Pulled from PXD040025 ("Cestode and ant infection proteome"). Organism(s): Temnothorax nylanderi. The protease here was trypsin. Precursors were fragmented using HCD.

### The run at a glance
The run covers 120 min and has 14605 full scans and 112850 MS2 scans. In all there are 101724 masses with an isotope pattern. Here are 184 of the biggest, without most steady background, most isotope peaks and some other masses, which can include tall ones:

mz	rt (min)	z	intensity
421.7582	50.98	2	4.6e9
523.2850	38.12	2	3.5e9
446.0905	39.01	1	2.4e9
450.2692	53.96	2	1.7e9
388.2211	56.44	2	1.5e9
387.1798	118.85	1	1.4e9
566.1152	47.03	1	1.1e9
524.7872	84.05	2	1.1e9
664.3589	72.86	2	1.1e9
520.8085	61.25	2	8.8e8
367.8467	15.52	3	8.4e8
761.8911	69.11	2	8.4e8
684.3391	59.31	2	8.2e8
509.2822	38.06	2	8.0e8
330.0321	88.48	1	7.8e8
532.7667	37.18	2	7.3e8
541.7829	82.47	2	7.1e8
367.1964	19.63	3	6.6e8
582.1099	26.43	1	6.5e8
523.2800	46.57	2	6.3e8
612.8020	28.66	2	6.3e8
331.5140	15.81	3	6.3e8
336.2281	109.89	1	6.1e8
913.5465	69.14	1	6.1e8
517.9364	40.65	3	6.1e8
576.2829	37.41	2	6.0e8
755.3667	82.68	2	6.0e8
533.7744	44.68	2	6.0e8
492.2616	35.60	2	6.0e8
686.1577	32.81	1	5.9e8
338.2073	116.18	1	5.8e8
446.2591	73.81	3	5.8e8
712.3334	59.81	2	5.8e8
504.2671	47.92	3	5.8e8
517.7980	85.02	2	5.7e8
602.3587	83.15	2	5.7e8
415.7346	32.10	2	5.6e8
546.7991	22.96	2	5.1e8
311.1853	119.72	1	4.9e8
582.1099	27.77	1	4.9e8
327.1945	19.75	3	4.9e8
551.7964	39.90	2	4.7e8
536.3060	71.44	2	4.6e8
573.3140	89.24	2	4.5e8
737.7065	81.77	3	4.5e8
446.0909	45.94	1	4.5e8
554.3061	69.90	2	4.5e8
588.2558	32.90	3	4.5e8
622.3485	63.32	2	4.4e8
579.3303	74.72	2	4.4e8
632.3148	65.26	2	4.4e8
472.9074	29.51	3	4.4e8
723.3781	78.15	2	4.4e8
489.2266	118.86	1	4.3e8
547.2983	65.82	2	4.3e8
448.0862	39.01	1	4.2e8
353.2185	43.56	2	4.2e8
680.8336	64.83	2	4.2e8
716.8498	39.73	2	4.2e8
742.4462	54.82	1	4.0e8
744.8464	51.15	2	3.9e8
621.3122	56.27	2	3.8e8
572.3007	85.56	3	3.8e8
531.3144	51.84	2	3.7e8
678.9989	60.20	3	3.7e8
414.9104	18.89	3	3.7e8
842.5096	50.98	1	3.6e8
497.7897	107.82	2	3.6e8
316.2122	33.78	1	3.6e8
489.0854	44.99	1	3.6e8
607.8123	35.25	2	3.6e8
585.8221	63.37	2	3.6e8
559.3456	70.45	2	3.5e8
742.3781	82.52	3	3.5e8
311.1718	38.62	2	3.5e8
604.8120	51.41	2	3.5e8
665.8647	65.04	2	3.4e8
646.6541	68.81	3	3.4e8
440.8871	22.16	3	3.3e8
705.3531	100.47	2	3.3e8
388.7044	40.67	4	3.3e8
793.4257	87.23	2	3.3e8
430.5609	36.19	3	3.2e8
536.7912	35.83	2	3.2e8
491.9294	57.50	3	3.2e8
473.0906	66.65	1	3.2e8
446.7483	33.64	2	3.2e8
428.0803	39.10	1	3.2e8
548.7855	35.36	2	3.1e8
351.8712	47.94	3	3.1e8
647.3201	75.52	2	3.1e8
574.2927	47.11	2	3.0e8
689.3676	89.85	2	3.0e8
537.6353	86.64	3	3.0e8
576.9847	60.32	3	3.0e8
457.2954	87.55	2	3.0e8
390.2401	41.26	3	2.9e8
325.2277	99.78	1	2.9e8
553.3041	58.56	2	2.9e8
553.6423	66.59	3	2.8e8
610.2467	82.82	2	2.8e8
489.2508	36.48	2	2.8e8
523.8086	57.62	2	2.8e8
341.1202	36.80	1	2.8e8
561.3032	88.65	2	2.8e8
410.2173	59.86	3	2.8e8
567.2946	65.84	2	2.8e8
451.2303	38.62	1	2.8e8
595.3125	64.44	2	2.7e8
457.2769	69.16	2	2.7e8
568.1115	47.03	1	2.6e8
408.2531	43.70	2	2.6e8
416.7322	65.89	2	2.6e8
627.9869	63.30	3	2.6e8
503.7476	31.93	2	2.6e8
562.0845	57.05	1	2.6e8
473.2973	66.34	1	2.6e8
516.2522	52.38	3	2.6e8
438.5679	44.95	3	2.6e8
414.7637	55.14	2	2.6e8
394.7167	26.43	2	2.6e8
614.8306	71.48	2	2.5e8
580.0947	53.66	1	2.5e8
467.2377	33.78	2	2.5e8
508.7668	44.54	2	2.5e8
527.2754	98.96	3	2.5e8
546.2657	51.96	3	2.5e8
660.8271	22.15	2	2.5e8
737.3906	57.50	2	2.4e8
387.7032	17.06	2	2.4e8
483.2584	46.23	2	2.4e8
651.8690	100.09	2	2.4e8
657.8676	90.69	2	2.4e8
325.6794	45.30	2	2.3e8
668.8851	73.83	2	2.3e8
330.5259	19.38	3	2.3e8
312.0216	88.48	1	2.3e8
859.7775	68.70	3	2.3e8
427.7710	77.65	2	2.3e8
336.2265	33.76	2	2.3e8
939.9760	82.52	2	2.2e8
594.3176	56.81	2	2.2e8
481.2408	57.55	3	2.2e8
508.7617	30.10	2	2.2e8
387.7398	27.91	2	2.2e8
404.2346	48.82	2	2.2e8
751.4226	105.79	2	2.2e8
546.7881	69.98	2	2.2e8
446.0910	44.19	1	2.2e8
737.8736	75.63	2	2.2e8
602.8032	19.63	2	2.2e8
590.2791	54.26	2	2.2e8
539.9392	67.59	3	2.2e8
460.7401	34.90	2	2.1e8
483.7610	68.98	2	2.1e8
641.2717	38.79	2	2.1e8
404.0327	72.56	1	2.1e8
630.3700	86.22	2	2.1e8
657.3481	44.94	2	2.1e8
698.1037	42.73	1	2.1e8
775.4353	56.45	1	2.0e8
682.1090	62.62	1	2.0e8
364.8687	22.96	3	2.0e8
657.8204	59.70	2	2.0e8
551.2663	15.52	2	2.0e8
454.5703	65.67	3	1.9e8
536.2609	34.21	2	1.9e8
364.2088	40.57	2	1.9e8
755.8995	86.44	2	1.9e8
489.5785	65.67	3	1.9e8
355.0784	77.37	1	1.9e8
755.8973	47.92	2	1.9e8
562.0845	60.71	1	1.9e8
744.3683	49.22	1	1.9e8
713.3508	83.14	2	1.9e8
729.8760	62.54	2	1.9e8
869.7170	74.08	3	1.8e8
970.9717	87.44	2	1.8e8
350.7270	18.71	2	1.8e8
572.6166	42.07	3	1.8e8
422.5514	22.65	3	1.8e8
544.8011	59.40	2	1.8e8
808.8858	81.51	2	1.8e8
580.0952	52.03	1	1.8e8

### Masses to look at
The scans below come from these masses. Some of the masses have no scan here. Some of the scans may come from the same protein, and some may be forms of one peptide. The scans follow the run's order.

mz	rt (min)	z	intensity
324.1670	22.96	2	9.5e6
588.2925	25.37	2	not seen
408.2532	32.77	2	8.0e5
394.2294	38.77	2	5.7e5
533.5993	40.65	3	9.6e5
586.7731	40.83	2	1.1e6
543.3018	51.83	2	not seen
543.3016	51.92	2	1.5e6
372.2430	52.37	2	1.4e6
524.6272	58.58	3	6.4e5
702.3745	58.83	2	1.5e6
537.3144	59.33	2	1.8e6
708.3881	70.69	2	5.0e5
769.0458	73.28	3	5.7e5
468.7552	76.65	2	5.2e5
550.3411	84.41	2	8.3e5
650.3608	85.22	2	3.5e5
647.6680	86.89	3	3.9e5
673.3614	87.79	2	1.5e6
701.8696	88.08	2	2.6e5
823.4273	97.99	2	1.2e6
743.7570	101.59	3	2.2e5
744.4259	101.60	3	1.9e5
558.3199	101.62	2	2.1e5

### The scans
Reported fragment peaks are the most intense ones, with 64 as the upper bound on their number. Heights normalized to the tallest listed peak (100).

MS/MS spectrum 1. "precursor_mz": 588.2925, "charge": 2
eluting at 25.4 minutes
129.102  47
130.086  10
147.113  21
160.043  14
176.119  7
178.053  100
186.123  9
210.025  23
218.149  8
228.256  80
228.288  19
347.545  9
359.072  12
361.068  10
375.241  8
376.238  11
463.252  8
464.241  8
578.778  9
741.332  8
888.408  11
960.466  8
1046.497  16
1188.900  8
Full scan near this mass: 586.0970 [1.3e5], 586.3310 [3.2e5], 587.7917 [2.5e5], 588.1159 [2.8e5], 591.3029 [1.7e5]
Putative IDs:
1) KGTFYDGTSAK isolated at M+1, almost certain
Source protein: S-methyl-5'-thioadenosine phosphorylase (LOC112457703, A0A6J1Q3B3, Temnothorax curvispinosus)
Assigned peaks: y1-18 at 129.102 | y1-17 at 130.086 | y1 at 147.113 | b2 at 186.123 | y2 at 218.149 | y5 at 463.252 | precursor-18^2+ at 578.778 | y7 at 741.332 | y8 at 888.408 | y10 at 1046.497

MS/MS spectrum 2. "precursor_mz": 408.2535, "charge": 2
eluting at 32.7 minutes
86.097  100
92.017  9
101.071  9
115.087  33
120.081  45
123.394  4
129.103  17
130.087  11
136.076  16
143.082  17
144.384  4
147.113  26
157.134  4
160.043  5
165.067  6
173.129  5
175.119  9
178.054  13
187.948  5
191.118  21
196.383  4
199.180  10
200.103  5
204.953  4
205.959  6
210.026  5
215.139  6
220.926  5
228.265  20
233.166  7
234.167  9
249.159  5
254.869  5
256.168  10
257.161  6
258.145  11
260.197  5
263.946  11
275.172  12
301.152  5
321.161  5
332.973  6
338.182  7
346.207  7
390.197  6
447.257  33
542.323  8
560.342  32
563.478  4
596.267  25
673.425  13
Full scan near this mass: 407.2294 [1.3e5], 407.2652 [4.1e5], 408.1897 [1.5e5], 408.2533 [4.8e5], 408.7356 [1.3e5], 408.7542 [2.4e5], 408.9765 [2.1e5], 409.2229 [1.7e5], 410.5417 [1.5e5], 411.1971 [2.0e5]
Putative IDs:
1) AAILTAQK, almost certain
Source protein: 60S ribosomal protein L4 (DBV15_00786, A0A4S2KKB3, Temnothorax longispinosus)
Assigned peaks: L/I immonium at 86.097 | Q immonium at 101.071 | a2 at 115.087 | y1-18 at 129.103 | y1-17 at 130.087 | b2 at 143.082 | y1 at 147.113 | int AQ at 200.103 | int LT at 215.139 | b3 at 256.168 | y2-18 at 257.161 | y2-17 at 258.145 | y2 at 275.172 | int TAQ at 301.152 | y3 at 346.207 | y4 at 447.257 | y5 at 560.342 | y6 at 673.425

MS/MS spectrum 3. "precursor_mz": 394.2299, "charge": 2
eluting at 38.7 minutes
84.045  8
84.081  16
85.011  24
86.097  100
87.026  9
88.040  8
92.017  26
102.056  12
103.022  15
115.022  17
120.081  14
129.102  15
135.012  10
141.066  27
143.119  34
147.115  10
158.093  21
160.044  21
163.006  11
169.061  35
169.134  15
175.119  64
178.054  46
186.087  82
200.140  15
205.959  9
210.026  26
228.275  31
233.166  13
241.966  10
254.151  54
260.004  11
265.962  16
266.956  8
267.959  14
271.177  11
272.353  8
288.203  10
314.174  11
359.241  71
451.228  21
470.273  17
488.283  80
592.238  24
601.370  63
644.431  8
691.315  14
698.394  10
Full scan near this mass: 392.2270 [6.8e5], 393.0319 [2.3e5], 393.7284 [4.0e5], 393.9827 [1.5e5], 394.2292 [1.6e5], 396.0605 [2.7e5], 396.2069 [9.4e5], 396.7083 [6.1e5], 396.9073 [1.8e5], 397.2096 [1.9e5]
Putative IDs:
1) ANIEALR isolated at M+1, almost certain
Source protein: S-methyl-5'-thioadenosine phosphorylase (LOC112457703, A0A6J1Q3B3, Temnothorax curvispinosus)
Assigned peaks: E-18 immonium at 84.045 | L/I immonium at 86.097 | E immonium at 102.056 | a2 at 158.093 | b2-17 at 169.061 | y1 at 175.119 | b2 at 186.087 | a3 at 271.177 | y2 at 288.203 | int IEA at 314.174 | y3 at 359.241 | y4-18 at 470.273 | y4 at 488.283 | y5 at 601.370

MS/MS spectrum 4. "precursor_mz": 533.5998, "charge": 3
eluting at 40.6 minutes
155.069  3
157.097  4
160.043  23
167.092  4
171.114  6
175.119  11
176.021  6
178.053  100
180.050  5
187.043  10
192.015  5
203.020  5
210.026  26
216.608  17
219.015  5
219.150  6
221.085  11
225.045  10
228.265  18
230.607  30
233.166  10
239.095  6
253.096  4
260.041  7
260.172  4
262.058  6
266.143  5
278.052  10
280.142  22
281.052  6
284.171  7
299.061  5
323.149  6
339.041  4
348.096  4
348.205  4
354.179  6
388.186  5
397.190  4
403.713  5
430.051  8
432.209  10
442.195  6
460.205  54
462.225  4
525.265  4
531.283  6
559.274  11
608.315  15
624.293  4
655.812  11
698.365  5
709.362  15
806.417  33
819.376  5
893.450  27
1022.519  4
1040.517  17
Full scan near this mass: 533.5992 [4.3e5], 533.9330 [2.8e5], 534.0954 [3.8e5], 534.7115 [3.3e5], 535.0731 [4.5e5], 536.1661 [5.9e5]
Putative IDs:
1) HGAGHVFSPTGVNYR, almost certain
Source protein: S-methyl-5'-thioadenosine phosphorylase (LOC112457703, A0A6J1Q3B3, Temnothorax curvispinosus)
Assigned peaks: a2 at 167.092 | y1 at 175.119 | b5^2+ at 230.607 | b6^2+ at 280.142 | b4 at 323.149 | b8-18^2+ at 388.186 | b8^2+ at 397.190 | y7^2+ at 403.713 | a5 at 432.209 | b5-18 at 442.195 | b5 at 460.205 | a6 at 531.283 | b6 at 559.274 | y5 at 608.315 | y6 at 709.362 | y7 at 806.417 | y8 at 893.450 | y9 at 1040.517

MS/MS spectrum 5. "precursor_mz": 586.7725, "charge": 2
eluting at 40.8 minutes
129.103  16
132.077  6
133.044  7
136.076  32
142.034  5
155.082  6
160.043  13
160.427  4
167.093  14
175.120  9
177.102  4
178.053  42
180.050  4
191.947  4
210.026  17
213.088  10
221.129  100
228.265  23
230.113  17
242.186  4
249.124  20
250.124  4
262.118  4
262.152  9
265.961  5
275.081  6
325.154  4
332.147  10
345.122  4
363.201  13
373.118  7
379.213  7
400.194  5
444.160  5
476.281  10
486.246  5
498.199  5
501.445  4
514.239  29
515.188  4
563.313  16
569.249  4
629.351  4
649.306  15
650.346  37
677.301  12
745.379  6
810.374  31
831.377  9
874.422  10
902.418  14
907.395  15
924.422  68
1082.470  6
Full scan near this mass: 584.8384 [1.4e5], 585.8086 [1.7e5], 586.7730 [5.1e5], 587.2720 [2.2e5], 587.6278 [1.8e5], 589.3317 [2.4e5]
Putative IDs:
1) TFNC(cam)SSITSR, almost certain
Source protein: S-methyl-5'-thioadenosine phosphorylase (LOC112457703, A0A6J1Q3B3, Temnothorax curvispinosus)
Assigned peaks: C(cam) immonium at 133.044 | y1 at 175.120 | a2 at 221.129 | b2 at 249.124 | int FN at 262.118 | y2 at 262.152 | int NC(cam) at 275.081 | y3 at 363.201 | y4 at 476.281 | y5 at 563.313 | y6 at 650.346 | y7 at 810.374 | y8-17 at 907.395 | y8 at 924.422

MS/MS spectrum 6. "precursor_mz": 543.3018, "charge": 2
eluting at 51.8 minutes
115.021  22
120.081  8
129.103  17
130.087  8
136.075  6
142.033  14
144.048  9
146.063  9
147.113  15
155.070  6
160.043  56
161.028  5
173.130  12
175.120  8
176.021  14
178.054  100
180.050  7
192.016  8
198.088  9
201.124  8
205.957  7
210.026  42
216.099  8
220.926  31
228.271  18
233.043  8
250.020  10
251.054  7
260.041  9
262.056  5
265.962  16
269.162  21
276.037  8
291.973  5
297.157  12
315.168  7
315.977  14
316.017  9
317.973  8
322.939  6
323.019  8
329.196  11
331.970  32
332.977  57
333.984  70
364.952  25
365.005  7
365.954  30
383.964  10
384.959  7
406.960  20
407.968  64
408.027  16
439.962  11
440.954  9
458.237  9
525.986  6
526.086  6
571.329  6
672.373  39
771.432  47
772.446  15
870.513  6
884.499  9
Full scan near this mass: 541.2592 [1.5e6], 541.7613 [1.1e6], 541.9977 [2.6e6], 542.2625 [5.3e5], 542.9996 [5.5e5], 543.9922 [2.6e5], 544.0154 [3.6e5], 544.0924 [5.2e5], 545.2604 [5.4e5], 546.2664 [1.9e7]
Putative IDs:
1) GGTVVTIEGPR, highly likely
Source protein: S-methyl-5'-thioadenosine phosphorylase (LOC112457703, A0A6J1Q3B3, Temnothorax curvispinosus)
Assigned peaks: y1 at 175.120 | b3-18 at 198.088 | b3 at 216.099 | b4-18 at 297.157 | b4 at 315.168 | y3 at 329.196 | y4 at 458.237 | y5 at 571.329 | y6 at 672.373 | y7 at 771.432 | y8 at 870.513

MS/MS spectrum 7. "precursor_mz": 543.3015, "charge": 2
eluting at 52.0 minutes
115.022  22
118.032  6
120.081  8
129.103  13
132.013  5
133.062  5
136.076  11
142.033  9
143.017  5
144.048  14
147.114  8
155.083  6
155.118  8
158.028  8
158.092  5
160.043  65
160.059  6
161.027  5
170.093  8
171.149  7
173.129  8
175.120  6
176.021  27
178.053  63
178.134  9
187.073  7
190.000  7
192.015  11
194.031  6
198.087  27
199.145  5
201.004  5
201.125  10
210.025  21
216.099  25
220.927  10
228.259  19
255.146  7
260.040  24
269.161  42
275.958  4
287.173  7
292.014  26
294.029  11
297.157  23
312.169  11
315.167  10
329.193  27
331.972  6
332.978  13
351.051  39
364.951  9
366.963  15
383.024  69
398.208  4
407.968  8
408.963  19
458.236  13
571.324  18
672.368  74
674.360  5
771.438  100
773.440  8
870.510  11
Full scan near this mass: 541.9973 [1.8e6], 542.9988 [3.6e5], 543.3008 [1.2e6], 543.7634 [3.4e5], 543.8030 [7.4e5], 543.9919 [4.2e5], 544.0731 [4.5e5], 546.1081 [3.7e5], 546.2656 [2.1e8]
Same precursor as scan 6 and at about the same time. Shared peaks include scan 6's b4, y1, y3, y4, y5, y6, y7 and y8.
Putative IDs:
1) GGTVVTIEGPR, almost certain
Source protein: S-methyl-5'-thioadenosine phosphorylase (LOC112457703, A0A6J1Q3B3, Temnothorax curvispinosus)
Assigned peaks: y1-17 at 158.092 | y1 at 175.120 | b3-18 at 198.087 | b3 at 216.099 | y2-17 at 255.146 | a4 at 287.173 | b4-18 at 297.157 | y3-17 at 312.169 | b4 at 315.167 | y3 at 329.193 | y4 at 458.236 | y5 at 571.324 | y6 at 672.368 | y7 at 771.438 | y8 at 870.510

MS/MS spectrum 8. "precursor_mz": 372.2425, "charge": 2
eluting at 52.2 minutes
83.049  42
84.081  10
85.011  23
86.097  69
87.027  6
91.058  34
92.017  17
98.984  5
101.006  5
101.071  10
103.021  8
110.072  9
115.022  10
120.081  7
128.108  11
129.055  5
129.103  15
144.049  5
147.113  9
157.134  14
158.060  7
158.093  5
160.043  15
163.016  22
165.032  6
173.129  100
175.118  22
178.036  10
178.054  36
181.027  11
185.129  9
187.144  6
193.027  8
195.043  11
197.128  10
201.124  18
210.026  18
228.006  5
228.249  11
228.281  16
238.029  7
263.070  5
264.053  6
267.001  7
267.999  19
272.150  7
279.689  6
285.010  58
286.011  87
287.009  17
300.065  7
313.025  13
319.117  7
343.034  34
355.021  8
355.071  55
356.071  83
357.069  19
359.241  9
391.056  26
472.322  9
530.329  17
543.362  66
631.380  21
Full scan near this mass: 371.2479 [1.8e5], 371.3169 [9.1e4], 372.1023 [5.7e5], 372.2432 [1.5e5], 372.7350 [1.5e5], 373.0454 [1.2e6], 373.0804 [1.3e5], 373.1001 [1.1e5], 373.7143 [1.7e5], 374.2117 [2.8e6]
Putative IDs:
1) TVALLAR, highly likely
Source protein: 60S ribosomal protein L4 (DBV15_00786, A0A4S2KKB3, Temnothorax longispinosus)
Assigned peaks: L/I immonium at 86.097 | y1-17 at 158.093 | a2 at 173.129 | y1 at 175.118 | b2 at 201.124 | y3 at 359.241 | y4 at 472.322 | y5 at 543.362

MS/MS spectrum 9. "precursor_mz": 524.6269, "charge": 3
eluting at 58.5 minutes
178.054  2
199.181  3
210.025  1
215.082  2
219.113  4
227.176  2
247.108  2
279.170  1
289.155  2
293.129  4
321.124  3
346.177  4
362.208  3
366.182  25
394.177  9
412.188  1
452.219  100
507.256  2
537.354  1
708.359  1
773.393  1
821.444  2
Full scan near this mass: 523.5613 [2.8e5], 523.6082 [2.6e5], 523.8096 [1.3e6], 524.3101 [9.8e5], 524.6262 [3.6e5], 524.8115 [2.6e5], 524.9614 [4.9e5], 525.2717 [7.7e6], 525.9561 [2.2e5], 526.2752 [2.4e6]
Putative IDs:
1) RGPLIVYGQDQGIR, about even
Source protein: 60S ribosomal protein L4 (DBV15_00786, A0A4S2KKB3, Temnothorax longispinosus), if the peptide is right
Assigned peaks: b5 at 537.354 | y7 at 773.393

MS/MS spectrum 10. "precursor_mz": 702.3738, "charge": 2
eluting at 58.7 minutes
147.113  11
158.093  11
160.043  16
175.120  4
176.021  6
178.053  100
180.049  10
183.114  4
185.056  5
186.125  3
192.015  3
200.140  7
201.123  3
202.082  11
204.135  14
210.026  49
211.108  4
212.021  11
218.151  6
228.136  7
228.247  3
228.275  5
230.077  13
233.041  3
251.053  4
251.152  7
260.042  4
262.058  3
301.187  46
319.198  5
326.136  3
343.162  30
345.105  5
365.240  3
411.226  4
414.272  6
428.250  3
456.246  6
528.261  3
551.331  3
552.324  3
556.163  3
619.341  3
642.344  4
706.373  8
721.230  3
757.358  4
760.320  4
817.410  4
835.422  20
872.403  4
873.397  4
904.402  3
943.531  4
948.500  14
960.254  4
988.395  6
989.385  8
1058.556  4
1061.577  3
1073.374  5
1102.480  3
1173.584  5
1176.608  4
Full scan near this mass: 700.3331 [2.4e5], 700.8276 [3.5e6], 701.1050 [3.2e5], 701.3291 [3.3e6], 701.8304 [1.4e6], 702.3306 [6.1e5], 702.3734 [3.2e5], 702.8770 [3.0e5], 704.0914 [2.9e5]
Putative IDs:
1) LNDLIESSNVTAK, almost certain
Source protein: S-methyl-5'-thioadenosine phosphorylase (LOC112457703, A0A6J1Q3B3, Temnothorax curvispinosus)
Assigned peaks: y1 at 147.113 | a2 at 200.140 | y2-17 at 201.123 | b2-17 at 211.108 | y2 at 218.151 | b2 at 228.136 | y3-18 at 301.187 | y3 at 319.198 | b3-17 at 326.136 | b3 at 343.162 | a4 at 428.250 | b4 at 456.246 | y6 at 619.341 | y7 at 706.373 | y8-18 at 817.410 | y8 at 835.422 | y9 at 948.500 | y10 at 1061.577 | y11 at 1176.608

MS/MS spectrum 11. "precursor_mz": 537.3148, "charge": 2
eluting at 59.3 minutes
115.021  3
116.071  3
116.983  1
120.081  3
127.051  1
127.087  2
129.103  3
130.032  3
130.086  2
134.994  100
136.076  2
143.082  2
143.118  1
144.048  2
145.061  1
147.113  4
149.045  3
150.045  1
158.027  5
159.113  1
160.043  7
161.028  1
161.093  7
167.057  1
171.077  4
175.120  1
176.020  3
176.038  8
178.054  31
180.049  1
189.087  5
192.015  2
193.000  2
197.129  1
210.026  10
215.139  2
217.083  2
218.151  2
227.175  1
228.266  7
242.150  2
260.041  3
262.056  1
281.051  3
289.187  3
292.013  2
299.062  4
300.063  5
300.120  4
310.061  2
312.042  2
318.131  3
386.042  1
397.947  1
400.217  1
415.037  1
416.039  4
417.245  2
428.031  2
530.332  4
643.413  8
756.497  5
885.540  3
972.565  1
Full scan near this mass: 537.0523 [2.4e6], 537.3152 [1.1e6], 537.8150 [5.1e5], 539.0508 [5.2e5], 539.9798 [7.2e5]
Putative IDs:
1) TSEILLQAAK, almost certain
Source protein: S-methyl-5'-thioadenosine phosphorylase (LOC112457703, A0A6J1Q3B3, Temnothorax curvispinosus)
Assigned peaks: y1-18 at 129.103 | y1-17 at 130.086 | y1 at 147.113 | a2 at 161.093 | b2-18 at 171.077 | b2 at 189.087 | y2 at 218.151 | y3 at 289.187 | b3-18 at 300.120 | b3 at 318.131 | y4-17 at 400.217 | y4 at 417.245 | y5 at 530.332 | y6 at 643.413 | y7 at 756.497 | y8 at 885.540 | y9 at 972.565

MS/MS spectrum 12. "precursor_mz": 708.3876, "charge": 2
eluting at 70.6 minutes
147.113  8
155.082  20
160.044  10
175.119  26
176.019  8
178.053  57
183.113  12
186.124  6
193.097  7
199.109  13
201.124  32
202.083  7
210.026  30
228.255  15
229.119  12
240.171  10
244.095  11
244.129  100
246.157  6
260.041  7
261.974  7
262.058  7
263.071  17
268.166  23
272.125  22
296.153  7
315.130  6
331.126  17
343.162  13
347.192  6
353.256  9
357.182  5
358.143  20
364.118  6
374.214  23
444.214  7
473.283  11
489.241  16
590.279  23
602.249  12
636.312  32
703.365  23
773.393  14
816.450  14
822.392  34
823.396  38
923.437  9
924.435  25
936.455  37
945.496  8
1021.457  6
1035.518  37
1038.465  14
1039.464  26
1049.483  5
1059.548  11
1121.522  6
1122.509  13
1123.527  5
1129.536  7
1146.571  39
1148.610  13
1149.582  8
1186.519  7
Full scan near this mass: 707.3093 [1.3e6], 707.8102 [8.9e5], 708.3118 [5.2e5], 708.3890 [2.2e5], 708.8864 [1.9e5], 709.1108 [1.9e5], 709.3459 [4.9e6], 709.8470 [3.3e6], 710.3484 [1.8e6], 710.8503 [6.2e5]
Putative IDs:
1) GPLIVYGQDQGIR, almost certain
Source protein: 60S ribosomal protein L4 (DBV15_00786, A0A4S2KKB3, Temnothorax longispinosus)
Assigned peaks: b2 at 155.082 | y1 at 175.119 | a3 at 240.171 | b3 at 268.166 | y4 at 473.283 | y7 at 773.393 | y8 at 936.455 | y9 at 1035.518 | y10 at 1148.610
Probable second peptide in the scan: EVM(ox)DTWFDQAR/2 at m/z 707.31, with b2 at 229.119 | y2 at 246.157 | y3 at 374.214 | y4 at 489.241 | y5 at 636.312 | y6 at 822.392 | y7 at 923.437 | y8 at 1038.465

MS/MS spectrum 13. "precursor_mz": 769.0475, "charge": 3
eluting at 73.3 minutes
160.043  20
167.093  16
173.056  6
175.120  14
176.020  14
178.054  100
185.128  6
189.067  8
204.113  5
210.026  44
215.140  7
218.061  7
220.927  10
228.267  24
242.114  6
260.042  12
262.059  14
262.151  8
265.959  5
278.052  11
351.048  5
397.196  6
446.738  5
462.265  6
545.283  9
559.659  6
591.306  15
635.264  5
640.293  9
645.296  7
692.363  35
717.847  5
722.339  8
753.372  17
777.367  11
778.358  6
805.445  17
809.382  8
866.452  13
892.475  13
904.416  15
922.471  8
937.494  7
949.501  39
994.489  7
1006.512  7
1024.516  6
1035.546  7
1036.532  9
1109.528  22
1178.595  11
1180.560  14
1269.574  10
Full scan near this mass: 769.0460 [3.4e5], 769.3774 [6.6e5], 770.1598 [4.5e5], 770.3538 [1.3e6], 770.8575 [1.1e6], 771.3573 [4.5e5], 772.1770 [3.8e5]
Putative IDs:
1) LAGC(cam)THILASTAC(cam)GSLTESISR, almost certain
Source protein: S-methyl-5'-thioadenosine phosphorylase (LOC112457703, A0A6J1Q3B3, Temnothorax curvispinosus)
Assigned peaks: y1 at 175.120 | b2 at 185.128 | y2 at 262.151 | y8^2+ at 446.738 | y4 at 462.265 | y5 at 591.306 | b6 at 640.293 | y6 at 692.363 | b7 at 753.372 | y7 at 805.445 | b8 at 866.452 | y8 at 892.475 | b9 at 937.494 | y9 at 949.501 | b10-18 at 1006.512 | b10 at 1024.516 | y10 at 1109.528 | b12-18 at 1178.595 | y11 at 1180.560

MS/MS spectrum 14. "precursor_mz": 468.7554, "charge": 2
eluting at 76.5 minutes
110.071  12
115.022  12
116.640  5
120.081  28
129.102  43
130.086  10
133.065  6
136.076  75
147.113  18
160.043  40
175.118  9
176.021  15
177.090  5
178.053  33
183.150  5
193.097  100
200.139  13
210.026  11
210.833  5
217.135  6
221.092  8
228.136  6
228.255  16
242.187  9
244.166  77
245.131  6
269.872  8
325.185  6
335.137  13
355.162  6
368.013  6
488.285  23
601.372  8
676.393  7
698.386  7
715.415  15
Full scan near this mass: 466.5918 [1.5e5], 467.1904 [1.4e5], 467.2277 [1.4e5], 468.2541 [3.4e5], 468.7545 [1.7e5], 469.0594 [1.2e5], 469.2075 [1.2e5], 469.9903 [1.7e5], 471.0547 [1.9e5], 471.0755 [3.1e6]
Putative IDs:
1) GYNLPFPK isolated at M+1, almost certain
Source protein: 60S ribosomal protein L4 (DBV15_00786, A0A4S2KKB3, Temnothorax longispinosus)
Assigned peaks: F immonium at 120.081 | y1-18 at 129.102 | y1-17 at 130.086 | Y immonium at 136.076 | y1 at 147.113 | a2 at 193.097 | int NL-28 at 200.139 | int PF-28 at 217.135 | b2 at 221.092 | int NL at 228.136 | y2 at 244.166 | int PF at 245.131 | int NLP at 325.185 | b3 at 335.137 | y4 at 488.285 | y5 at 601.372 | y6-17 at 698.386 | y6 at 715.415

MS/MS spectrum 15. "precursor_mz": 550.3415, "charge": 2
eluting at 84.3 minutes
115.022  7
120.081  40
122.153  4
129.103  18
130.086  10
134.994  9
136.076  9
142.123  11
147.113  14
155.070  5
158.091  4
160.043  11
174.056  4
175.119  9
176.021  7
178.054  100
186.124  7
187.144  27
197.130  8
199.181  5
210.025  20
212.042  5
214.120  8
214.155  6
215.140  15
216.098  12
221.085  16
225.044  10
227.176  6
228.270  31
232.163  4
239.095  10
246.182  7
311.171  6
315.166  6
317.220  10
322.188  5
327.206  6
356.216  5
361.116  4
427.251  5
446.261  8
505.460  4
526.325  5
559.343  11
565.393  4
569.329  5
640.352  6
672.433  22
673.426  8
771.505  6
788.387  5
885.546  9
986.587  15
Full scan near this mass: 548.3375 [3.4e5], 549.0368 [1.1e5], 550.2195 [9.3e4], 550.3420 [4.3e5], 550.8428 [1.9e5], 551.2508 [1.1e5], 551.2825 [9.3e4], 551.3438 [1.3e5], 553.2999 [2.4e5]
Putative IDs:
1) ITNVLLEAVK, almost certain
Source protein: S-methyl-5'-thioadenosine phosphorylase (LOC112457703, A0A6J1Q3B3, Temnothorax curvispinosus)
Assigned peaks: y1-18 at 129.103 | y1-17 at 130.086 | y1 at 147.113 | a2 at 187.144 | b2-18 at 197.130 | b2 at 215.140 | y2 at 246.182 | b3-18 at 311.171 | int TNV at 315.166 | y3 at 317.220 | int NVL at 327.206 | y4 at 446.261 | y5 at 559.343 | y6 at 672.433 | y7 at 771.505 | y8 at 885.546 | y9 at 986.587

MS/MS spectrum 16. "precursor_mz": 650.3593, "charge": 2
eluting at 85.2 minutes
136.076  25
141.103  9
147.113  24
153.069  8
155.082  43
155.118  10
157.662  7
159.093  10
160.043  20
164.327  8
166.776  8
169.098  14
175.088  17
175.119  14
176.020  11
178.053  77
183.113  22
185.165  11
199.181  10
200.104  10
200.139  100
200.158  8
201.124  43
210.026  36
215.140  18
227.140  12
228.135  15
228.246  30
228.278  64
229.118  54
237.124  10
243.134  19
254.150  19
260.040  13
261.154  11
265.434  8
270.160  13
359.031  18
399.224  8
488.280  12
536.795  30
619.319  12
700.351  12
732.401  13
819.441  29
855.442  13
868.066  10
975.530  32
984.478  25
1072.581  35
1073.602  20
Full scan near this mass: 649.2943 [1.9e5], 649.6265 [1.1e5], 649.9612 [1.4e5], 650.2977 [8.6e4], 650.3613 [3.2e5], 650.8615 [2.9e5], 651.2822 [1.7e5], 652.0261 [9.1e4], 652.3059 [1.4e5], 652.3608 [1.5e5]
Putative IDs:
1) NIPGVSLMNINK, almost certain
Source protein: 60S ribosomal protein L4 (DBV15_00786, A0A4S2KKB3, Temnothorax longispinosus)
Assigned peaks: y1 at 147.113 | a2 at 200.139 | b2 at 228.135 | int PGV at 254.150 | y2 at 261.154 | y4 at 488.280 | y10^2+ at 536.795 | y5 at 619.319 | y6 at 732.401 | y7 at 819.441 | y9 at 975.530 | y10 at 1072.581

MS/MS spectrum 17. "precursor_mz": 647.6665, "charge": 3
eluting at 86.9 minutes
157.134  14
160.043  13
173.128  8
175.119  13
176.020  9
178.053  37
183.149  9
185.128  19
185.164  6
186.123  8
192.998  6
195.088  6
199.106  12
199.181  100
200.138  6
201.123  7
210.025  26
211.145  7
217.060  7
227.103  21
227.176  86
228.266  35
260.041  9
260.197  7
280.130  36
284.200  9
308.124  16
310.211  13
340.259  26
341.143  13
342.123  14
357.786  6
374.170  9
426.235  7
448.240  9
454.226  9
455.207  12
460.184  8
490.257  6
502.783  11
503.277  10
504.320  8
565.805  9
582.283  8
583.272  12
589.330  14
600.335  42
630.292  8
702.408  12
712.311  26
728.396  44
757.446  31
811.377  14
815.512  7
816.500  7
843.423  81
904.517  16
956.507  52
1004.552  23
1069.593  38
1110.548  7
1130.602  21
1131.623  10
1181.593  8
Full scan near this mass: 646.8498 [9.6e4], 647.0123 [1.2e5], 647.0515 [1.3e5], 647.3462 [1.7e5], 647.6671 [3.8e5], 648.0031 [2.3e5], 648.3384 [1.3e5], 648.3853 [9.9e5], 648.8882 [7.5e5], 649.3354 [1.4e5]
Putative IDs:
1) GHM(ox)IQEVPEFPLVVSDK, highly likely
Source protein: 60S ribosomal protein L4 (DBV15_00786, A0A4S2KKB3, Temnothorax longispinosus)
Assigned peaks: b2 at 195.088 | b3 at 342.123 | y4 at 448.240 | b4 at 455.207 | y10^2+ at 565.805 | b5 at 583.272 | b6 at 712.311 | y7 at 757.446 | b7 at 811.377 | y8 at 904.517 | y10 at 1130.602
Probable second peptide in the scan: LILIDGAPDQLK/2 at m/z 648.39, with b2 at 227.176 | y2 at 260.197 | b3 at 340.259 | y5 at 600.335 | y7 at 728.396 | y8 at 843.423 | y9 at 956.507 | y10 at 1069.593

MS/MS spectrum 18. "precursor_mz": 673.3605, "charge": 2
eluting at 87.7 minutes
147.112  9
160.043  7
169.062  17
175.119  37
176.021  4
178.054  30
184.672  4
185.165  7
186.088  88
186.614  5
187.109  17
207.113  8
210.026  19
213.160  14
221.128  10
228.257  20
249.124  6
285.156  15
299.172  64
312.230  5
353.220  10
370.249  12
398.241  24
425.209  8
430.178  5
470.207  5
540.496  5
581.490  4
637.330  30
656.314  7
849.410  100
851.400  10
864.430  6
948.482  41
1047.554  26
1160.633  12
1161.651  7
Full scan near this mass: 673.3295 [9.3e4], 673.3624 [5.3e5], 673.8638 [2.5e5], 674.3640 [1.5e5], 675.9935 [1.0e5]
Putative IDs:
1) GQLVVPDSFIDR, almost certain
Source protein: a variant or close relative of S-methyl-5'-thioadenosine phosphorylase (LOC112457703, A0A6J1Q3B3, Temnothorax curvispinosus)
Assigned peaks: b2-17 at 169.062 | y1 at 175.119 | int LV-28 at 185.165 | b2 at 186.088 | int LV at 213.160 | b3 at 299.172 | int LVV at 312.230 | b4 at 398.241 | y7^2+ at 425.209 | y5 at 637.330 | y7 at 849.410 | y8 at 948.482 | y9 at 1047.554 | y10 at 1160.633

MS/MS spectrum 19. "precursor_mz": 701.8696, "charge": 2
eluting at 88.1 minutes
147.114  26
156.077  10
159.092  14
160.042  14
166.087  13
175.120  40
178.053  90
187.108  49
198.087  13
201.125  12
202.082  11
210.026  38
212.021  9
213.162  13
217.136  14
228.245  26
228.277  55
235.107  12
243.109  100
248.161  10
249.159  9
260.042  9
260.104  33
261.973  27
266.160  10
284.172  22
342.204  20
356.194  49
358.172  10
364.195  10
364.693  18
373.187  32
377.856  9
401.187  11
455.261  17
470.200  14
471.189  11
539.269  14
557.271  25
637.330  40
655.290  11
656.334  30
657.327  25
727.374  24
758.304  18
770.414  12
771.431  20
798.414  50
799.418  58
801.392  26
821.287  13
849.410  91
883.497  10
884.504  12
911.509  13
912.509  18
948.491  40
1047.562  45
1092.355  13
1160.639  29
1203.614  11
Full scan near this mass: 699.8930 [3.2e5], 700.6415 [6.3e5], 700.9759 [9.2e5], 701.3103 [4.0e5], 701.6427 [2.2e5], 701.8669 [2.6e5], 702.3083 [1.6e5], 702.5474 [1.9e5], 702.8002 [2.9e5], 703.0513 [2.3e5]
Against scan 18, this peptide measures about 57.02 Da heavier. Recurring here: that scan's y1, y5, y7, y8, y9 and y10. Moved by the same mass: scan 18's b2 to 243.109, b3 to 356.194, b4 to 455.261.
Putative IDs:
1) (cam)-GQLVVPDSFIDR, more likely than not
Source protein: a variant or close relative of S-methyl-5'-thioadenosine phosphorylase (LOC112457703, A0A6J1Q3B3, Temnothorax curvispinosus), if the peptide is right
Assigned peaks: y1 at 175.120 | b2 at 243.109 | b3 at 356.194 | b4 at 455.261 | y5 at 637.330 | y7 at 849.410 | y8 at 948.491 | y9 at 1047.562 | y10 at 1160.639

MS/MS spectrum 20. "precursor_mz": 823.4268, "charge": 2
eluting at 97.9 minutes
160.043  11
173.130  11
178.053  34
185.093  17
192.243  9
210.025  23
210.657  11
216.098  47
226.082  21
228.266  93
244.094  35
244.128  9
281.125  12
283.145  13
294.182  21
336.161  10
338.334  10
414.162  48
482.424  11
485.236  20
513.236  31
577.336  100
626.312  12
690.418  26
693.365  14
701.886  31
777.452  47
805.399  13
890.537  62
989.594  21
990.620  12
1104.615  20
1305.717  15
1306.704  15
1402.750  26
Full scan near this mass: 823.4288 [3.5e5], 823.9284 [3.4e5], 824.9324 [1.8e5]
Putative IDs:
1) NEPSNDVISLPSVFK, almost certain
Source protein: 60S ribosomal protein L4 (DBV15_00786, A0A4S2KKB3, Temnothorax longispinosus)
Assigned peaks: int PS at 185.093 | a2 at 216.098 | b2-18 at 226.082 | b2 at 244.094 | y2 at 294.182 | int PSND at 414.162 | y5 at 577.336 | int PSNDVI at 626.312 | y6 at 690.418 | y13-17^2+ at 693.365 | y13^2+ at 701.886 | y7 at 777.452 | y8 at 890.537 | y9 at 989.594 | y12 at 1305.717 | y13 at 1402.750

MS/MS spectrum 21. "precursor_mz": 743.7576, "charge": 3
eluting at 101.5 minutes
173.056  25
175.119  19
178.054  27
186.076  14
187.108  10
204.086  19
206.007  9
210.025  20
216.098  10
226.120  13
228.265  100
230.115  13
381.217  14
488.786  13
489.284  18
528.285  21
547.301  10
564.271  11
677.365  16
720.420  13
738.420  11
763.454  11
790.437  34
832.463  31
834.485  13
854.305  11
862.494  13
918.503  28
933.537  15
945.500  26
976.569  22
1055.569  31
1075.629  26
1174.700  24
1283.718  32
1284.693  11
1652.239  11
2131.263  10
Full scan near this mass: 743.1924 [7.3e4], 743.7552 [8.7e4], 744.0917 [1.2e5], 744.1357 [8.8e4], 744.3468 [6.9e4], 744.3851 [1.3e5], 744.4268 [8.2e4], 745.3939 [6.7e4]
Putative IDs:
1) APIRPDIVNVVHQLISTNSR, highly likely
Source protein: 60S ribosomal protein L4 (DBV15_00786, A0A4S2KKB3, Temnothorax longispinosus)
Assigned peaks: y1 at 175.119 | y4-18^2+ at 230.115 | b9^2+ at 488.786 | y9^2+ at 528.285 | y5 at 564.271 | y6 at 677.365 | b13^2+ at 720.420 | b7 at 763.454 | y7 at 790.437 | y8 at 918.503 | b9 at 976.569 | y9 at 1055.569 | b10 at 1075.629 | b11 at 1174.700

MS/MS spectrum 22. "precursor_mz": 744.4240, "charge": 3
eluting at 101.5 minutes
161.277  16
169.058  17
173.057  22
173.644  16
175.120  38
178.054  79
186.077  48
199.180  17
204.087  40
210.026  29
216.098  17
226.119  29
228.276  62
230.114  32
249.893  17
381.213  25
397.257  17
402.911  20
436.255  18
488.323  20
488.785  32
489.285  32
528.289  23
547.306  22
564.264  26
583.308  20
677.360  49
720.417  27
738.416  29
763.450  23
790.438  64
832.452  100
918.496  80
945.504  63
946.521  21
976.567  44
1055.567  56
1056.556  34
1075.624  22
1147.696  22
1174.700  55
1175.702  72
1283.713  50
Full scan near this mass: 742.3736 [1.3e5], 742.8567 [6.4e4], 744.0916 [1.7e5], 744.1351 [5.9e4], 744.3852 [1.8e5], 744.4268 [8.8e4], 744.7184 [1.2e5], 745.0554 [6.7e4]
Putative IDs:
1) APIRPDIVNVVHQLISTNSR isolated at M+2, highly likely
Source protein: 60S ribosomal protein L4 (DBV15_00786, A0A4S2KKB3, Temnothorax longispinosus)
Assigned peaks: y1 at 175.120 | b9^2+ at 488.785 | b9^2+ iso1 at 489.285 | y9^2+ at 528.289 | y5 at 564.264 | y6 at 677.360 | b13^2+ at 720.417 | b7 at 763.450 | y7 at 790.438 | y8 at 918.496 | b9 at 976.567 | y9 at 1055.567 | b10 at 1075.624 | b11 at 1174.700 | b11 iso1 at 1175.702

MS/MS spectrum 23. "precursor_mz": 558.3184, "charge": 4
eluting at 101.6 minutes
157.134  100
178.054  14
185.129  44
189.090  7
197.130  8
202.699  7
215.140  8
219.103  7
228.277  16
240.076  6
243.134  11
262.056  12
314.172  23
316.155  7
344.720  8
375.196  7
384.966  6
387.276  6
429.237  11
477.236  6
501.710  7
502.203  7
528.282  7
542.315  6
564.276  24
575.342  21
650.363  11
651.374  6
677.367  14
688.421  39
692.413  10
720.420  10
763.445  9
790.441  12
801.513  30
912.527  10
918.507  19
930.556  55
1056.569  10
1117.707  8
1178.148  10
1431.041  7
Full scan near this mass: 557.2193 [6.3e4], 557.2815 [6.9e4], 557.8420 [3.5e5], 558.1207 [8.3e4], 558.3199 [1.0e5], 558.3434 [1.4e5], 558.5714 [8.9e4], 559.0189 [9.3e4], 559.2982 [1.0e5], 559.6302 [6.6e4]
Putative IDs:
1) APIRPDIVNVVHQLISTNSR isolated at M+1, highly likely
Source protein: 60S ribosomal protein L4 (DBV15_00786, A0A4S2KKB3, Temnothorax longispinosus)
Assigned peaks: y4 at 477.236 | y9^2+ at 528.282 | y5 at 564.276 | b6 at 650.363 | y6 at 677.367 | b13^2+ at 720.420 | b7 at 763.445 | y7 at 790.441 | y8 at 918.507

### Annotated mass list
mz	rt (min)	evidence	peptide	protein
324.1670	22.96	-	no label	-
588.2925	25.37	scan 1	KGTFYDGTSAK isolated at M+1	S-methyl-5'-thioadenosine phosphorylase (A0A6J1Q3B3)
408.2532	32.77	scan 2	AAILTAQK	60S ribosomal protein L4 (A0A4S2KKB3)
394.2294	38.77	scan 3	ANIEALR isolated at M+1	S-methyl-5'-thioadenosine phosphorylase (A0A6J1Q3B3)
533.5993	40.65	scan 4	HGAGHVFSPTGVNYR	S-methyl-5'-thioadenosine phosphorylase (A0A6J1Q3B3)
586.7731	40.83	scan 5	TFNC(cam)SSITSR	S-methyl-5'-thioadenosine phosphorylase (A0A6J1Q3B3)
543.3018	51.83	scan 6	GGTVVTIEGPR	S-methyl-5'-thioadenosine phosphorylase (A0A6J1Q3B3)
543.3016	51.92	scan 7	GGTVVTIEGPR	S-methyl-5'-thioadenosine phosphorylase (A0A6J1Q3B3)
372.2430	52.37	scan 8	TVALLAR	60S ribosomal protein L4 (A0A4S2KKB3)
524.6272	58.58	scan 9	RGPLIVYGQDQGIR (uncertain)	60S ribosomal protein L4 (A0A4S2KKB3), if the peptide is right
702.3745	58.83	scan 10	LNDLIESSNVTAK	S-methyl-5'-thioadenosine phosphorylase (A0A6J1Q3B3)
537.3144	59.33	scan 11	TSEILLQAAK	S-methyl-5'-thioadenosine phosphorylase (A0A6J1Q3B3)
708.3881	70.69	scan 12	GPLIVYGQDQGIR	60S ribosomal protein L4 (A0A4S2KKB3)
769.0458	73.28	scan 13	LAGC(cam)THILASTAC(cam)GSLTESISR	S-methyl-5'-thioadenosine phosphorylase (A0A6J1Q3B3)
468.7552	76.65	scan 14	GYNLPFPK isolated at M+1	60S ribosomal protein L4 (A0A4S2KKB3)
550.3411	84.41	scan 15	ITNVLLEAVK	S-methyl-5'-thioadenosine phosphorylase (A0A6J1Q3B3)
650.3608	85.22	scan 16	NIPGVSLMNINK	60S ribosomal protein L4 (A0A4S2KKB3)
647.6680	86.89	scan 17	GHM(ox)IQEVPEFPLVVSDK	60S ribosomal protein L4 (A0A4S2KKB3)
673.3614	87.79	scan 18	GQLVVPDSFIDR	a variant or close relative of S-methyl-5'-thioadenosine phosphorylase (A0A6J1Q3B3)
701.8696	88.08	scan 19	(cam)-GQLVVPDSFIDR (uncertain)	a variant or close relative of S-methyl-5'-thioadenosine phosphorylase (A0A6J1Q3B3), if the peptide is right
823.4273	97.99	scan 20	NEPSNDVISLPSVFK	60S ribosomal protein L4 (A0A4S2KKB3)
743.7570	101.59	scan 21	APIRPDIVNVVHQLISTNSR	60S ribosomal protein L4 (A0A4S2KKB3)
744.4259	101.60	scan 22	APIRPDIVNVVHQLISTNSR isolated at M+2	60S ribosomal protein L4 (A0A4S2KKB3)
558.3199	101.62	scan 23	APIRPDIVNVVHQLISTNSR isolated at M+1	60S ribosomal protein L4 (A0A4S2KKB3)

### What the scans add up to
- Scans 1, 3, 4, 5, 6, 7, 10, 11, 13, 15 and 18: 10 peptides of S-methyl-5'-thioadenosine phosphorylase (LOC112457703, A0A6J1Q3B3, Temnothorax curvispinosus) or of its close relatives. Scan 19 may belong here too.
- Scans 2, 8, 12, 14, 16, 17, 20, 21, 22 and 23: 8 peptides of 60S ribosomal protein L4 (DBV15_00786, A0A4S2KKB3, Temnothorax longispinosus). These scans cover residues 27-61, 153-169, 218-230, 235-246, 288-295, 350-357 and 383-389 of its 924 residues. Scan 9 may belong here too.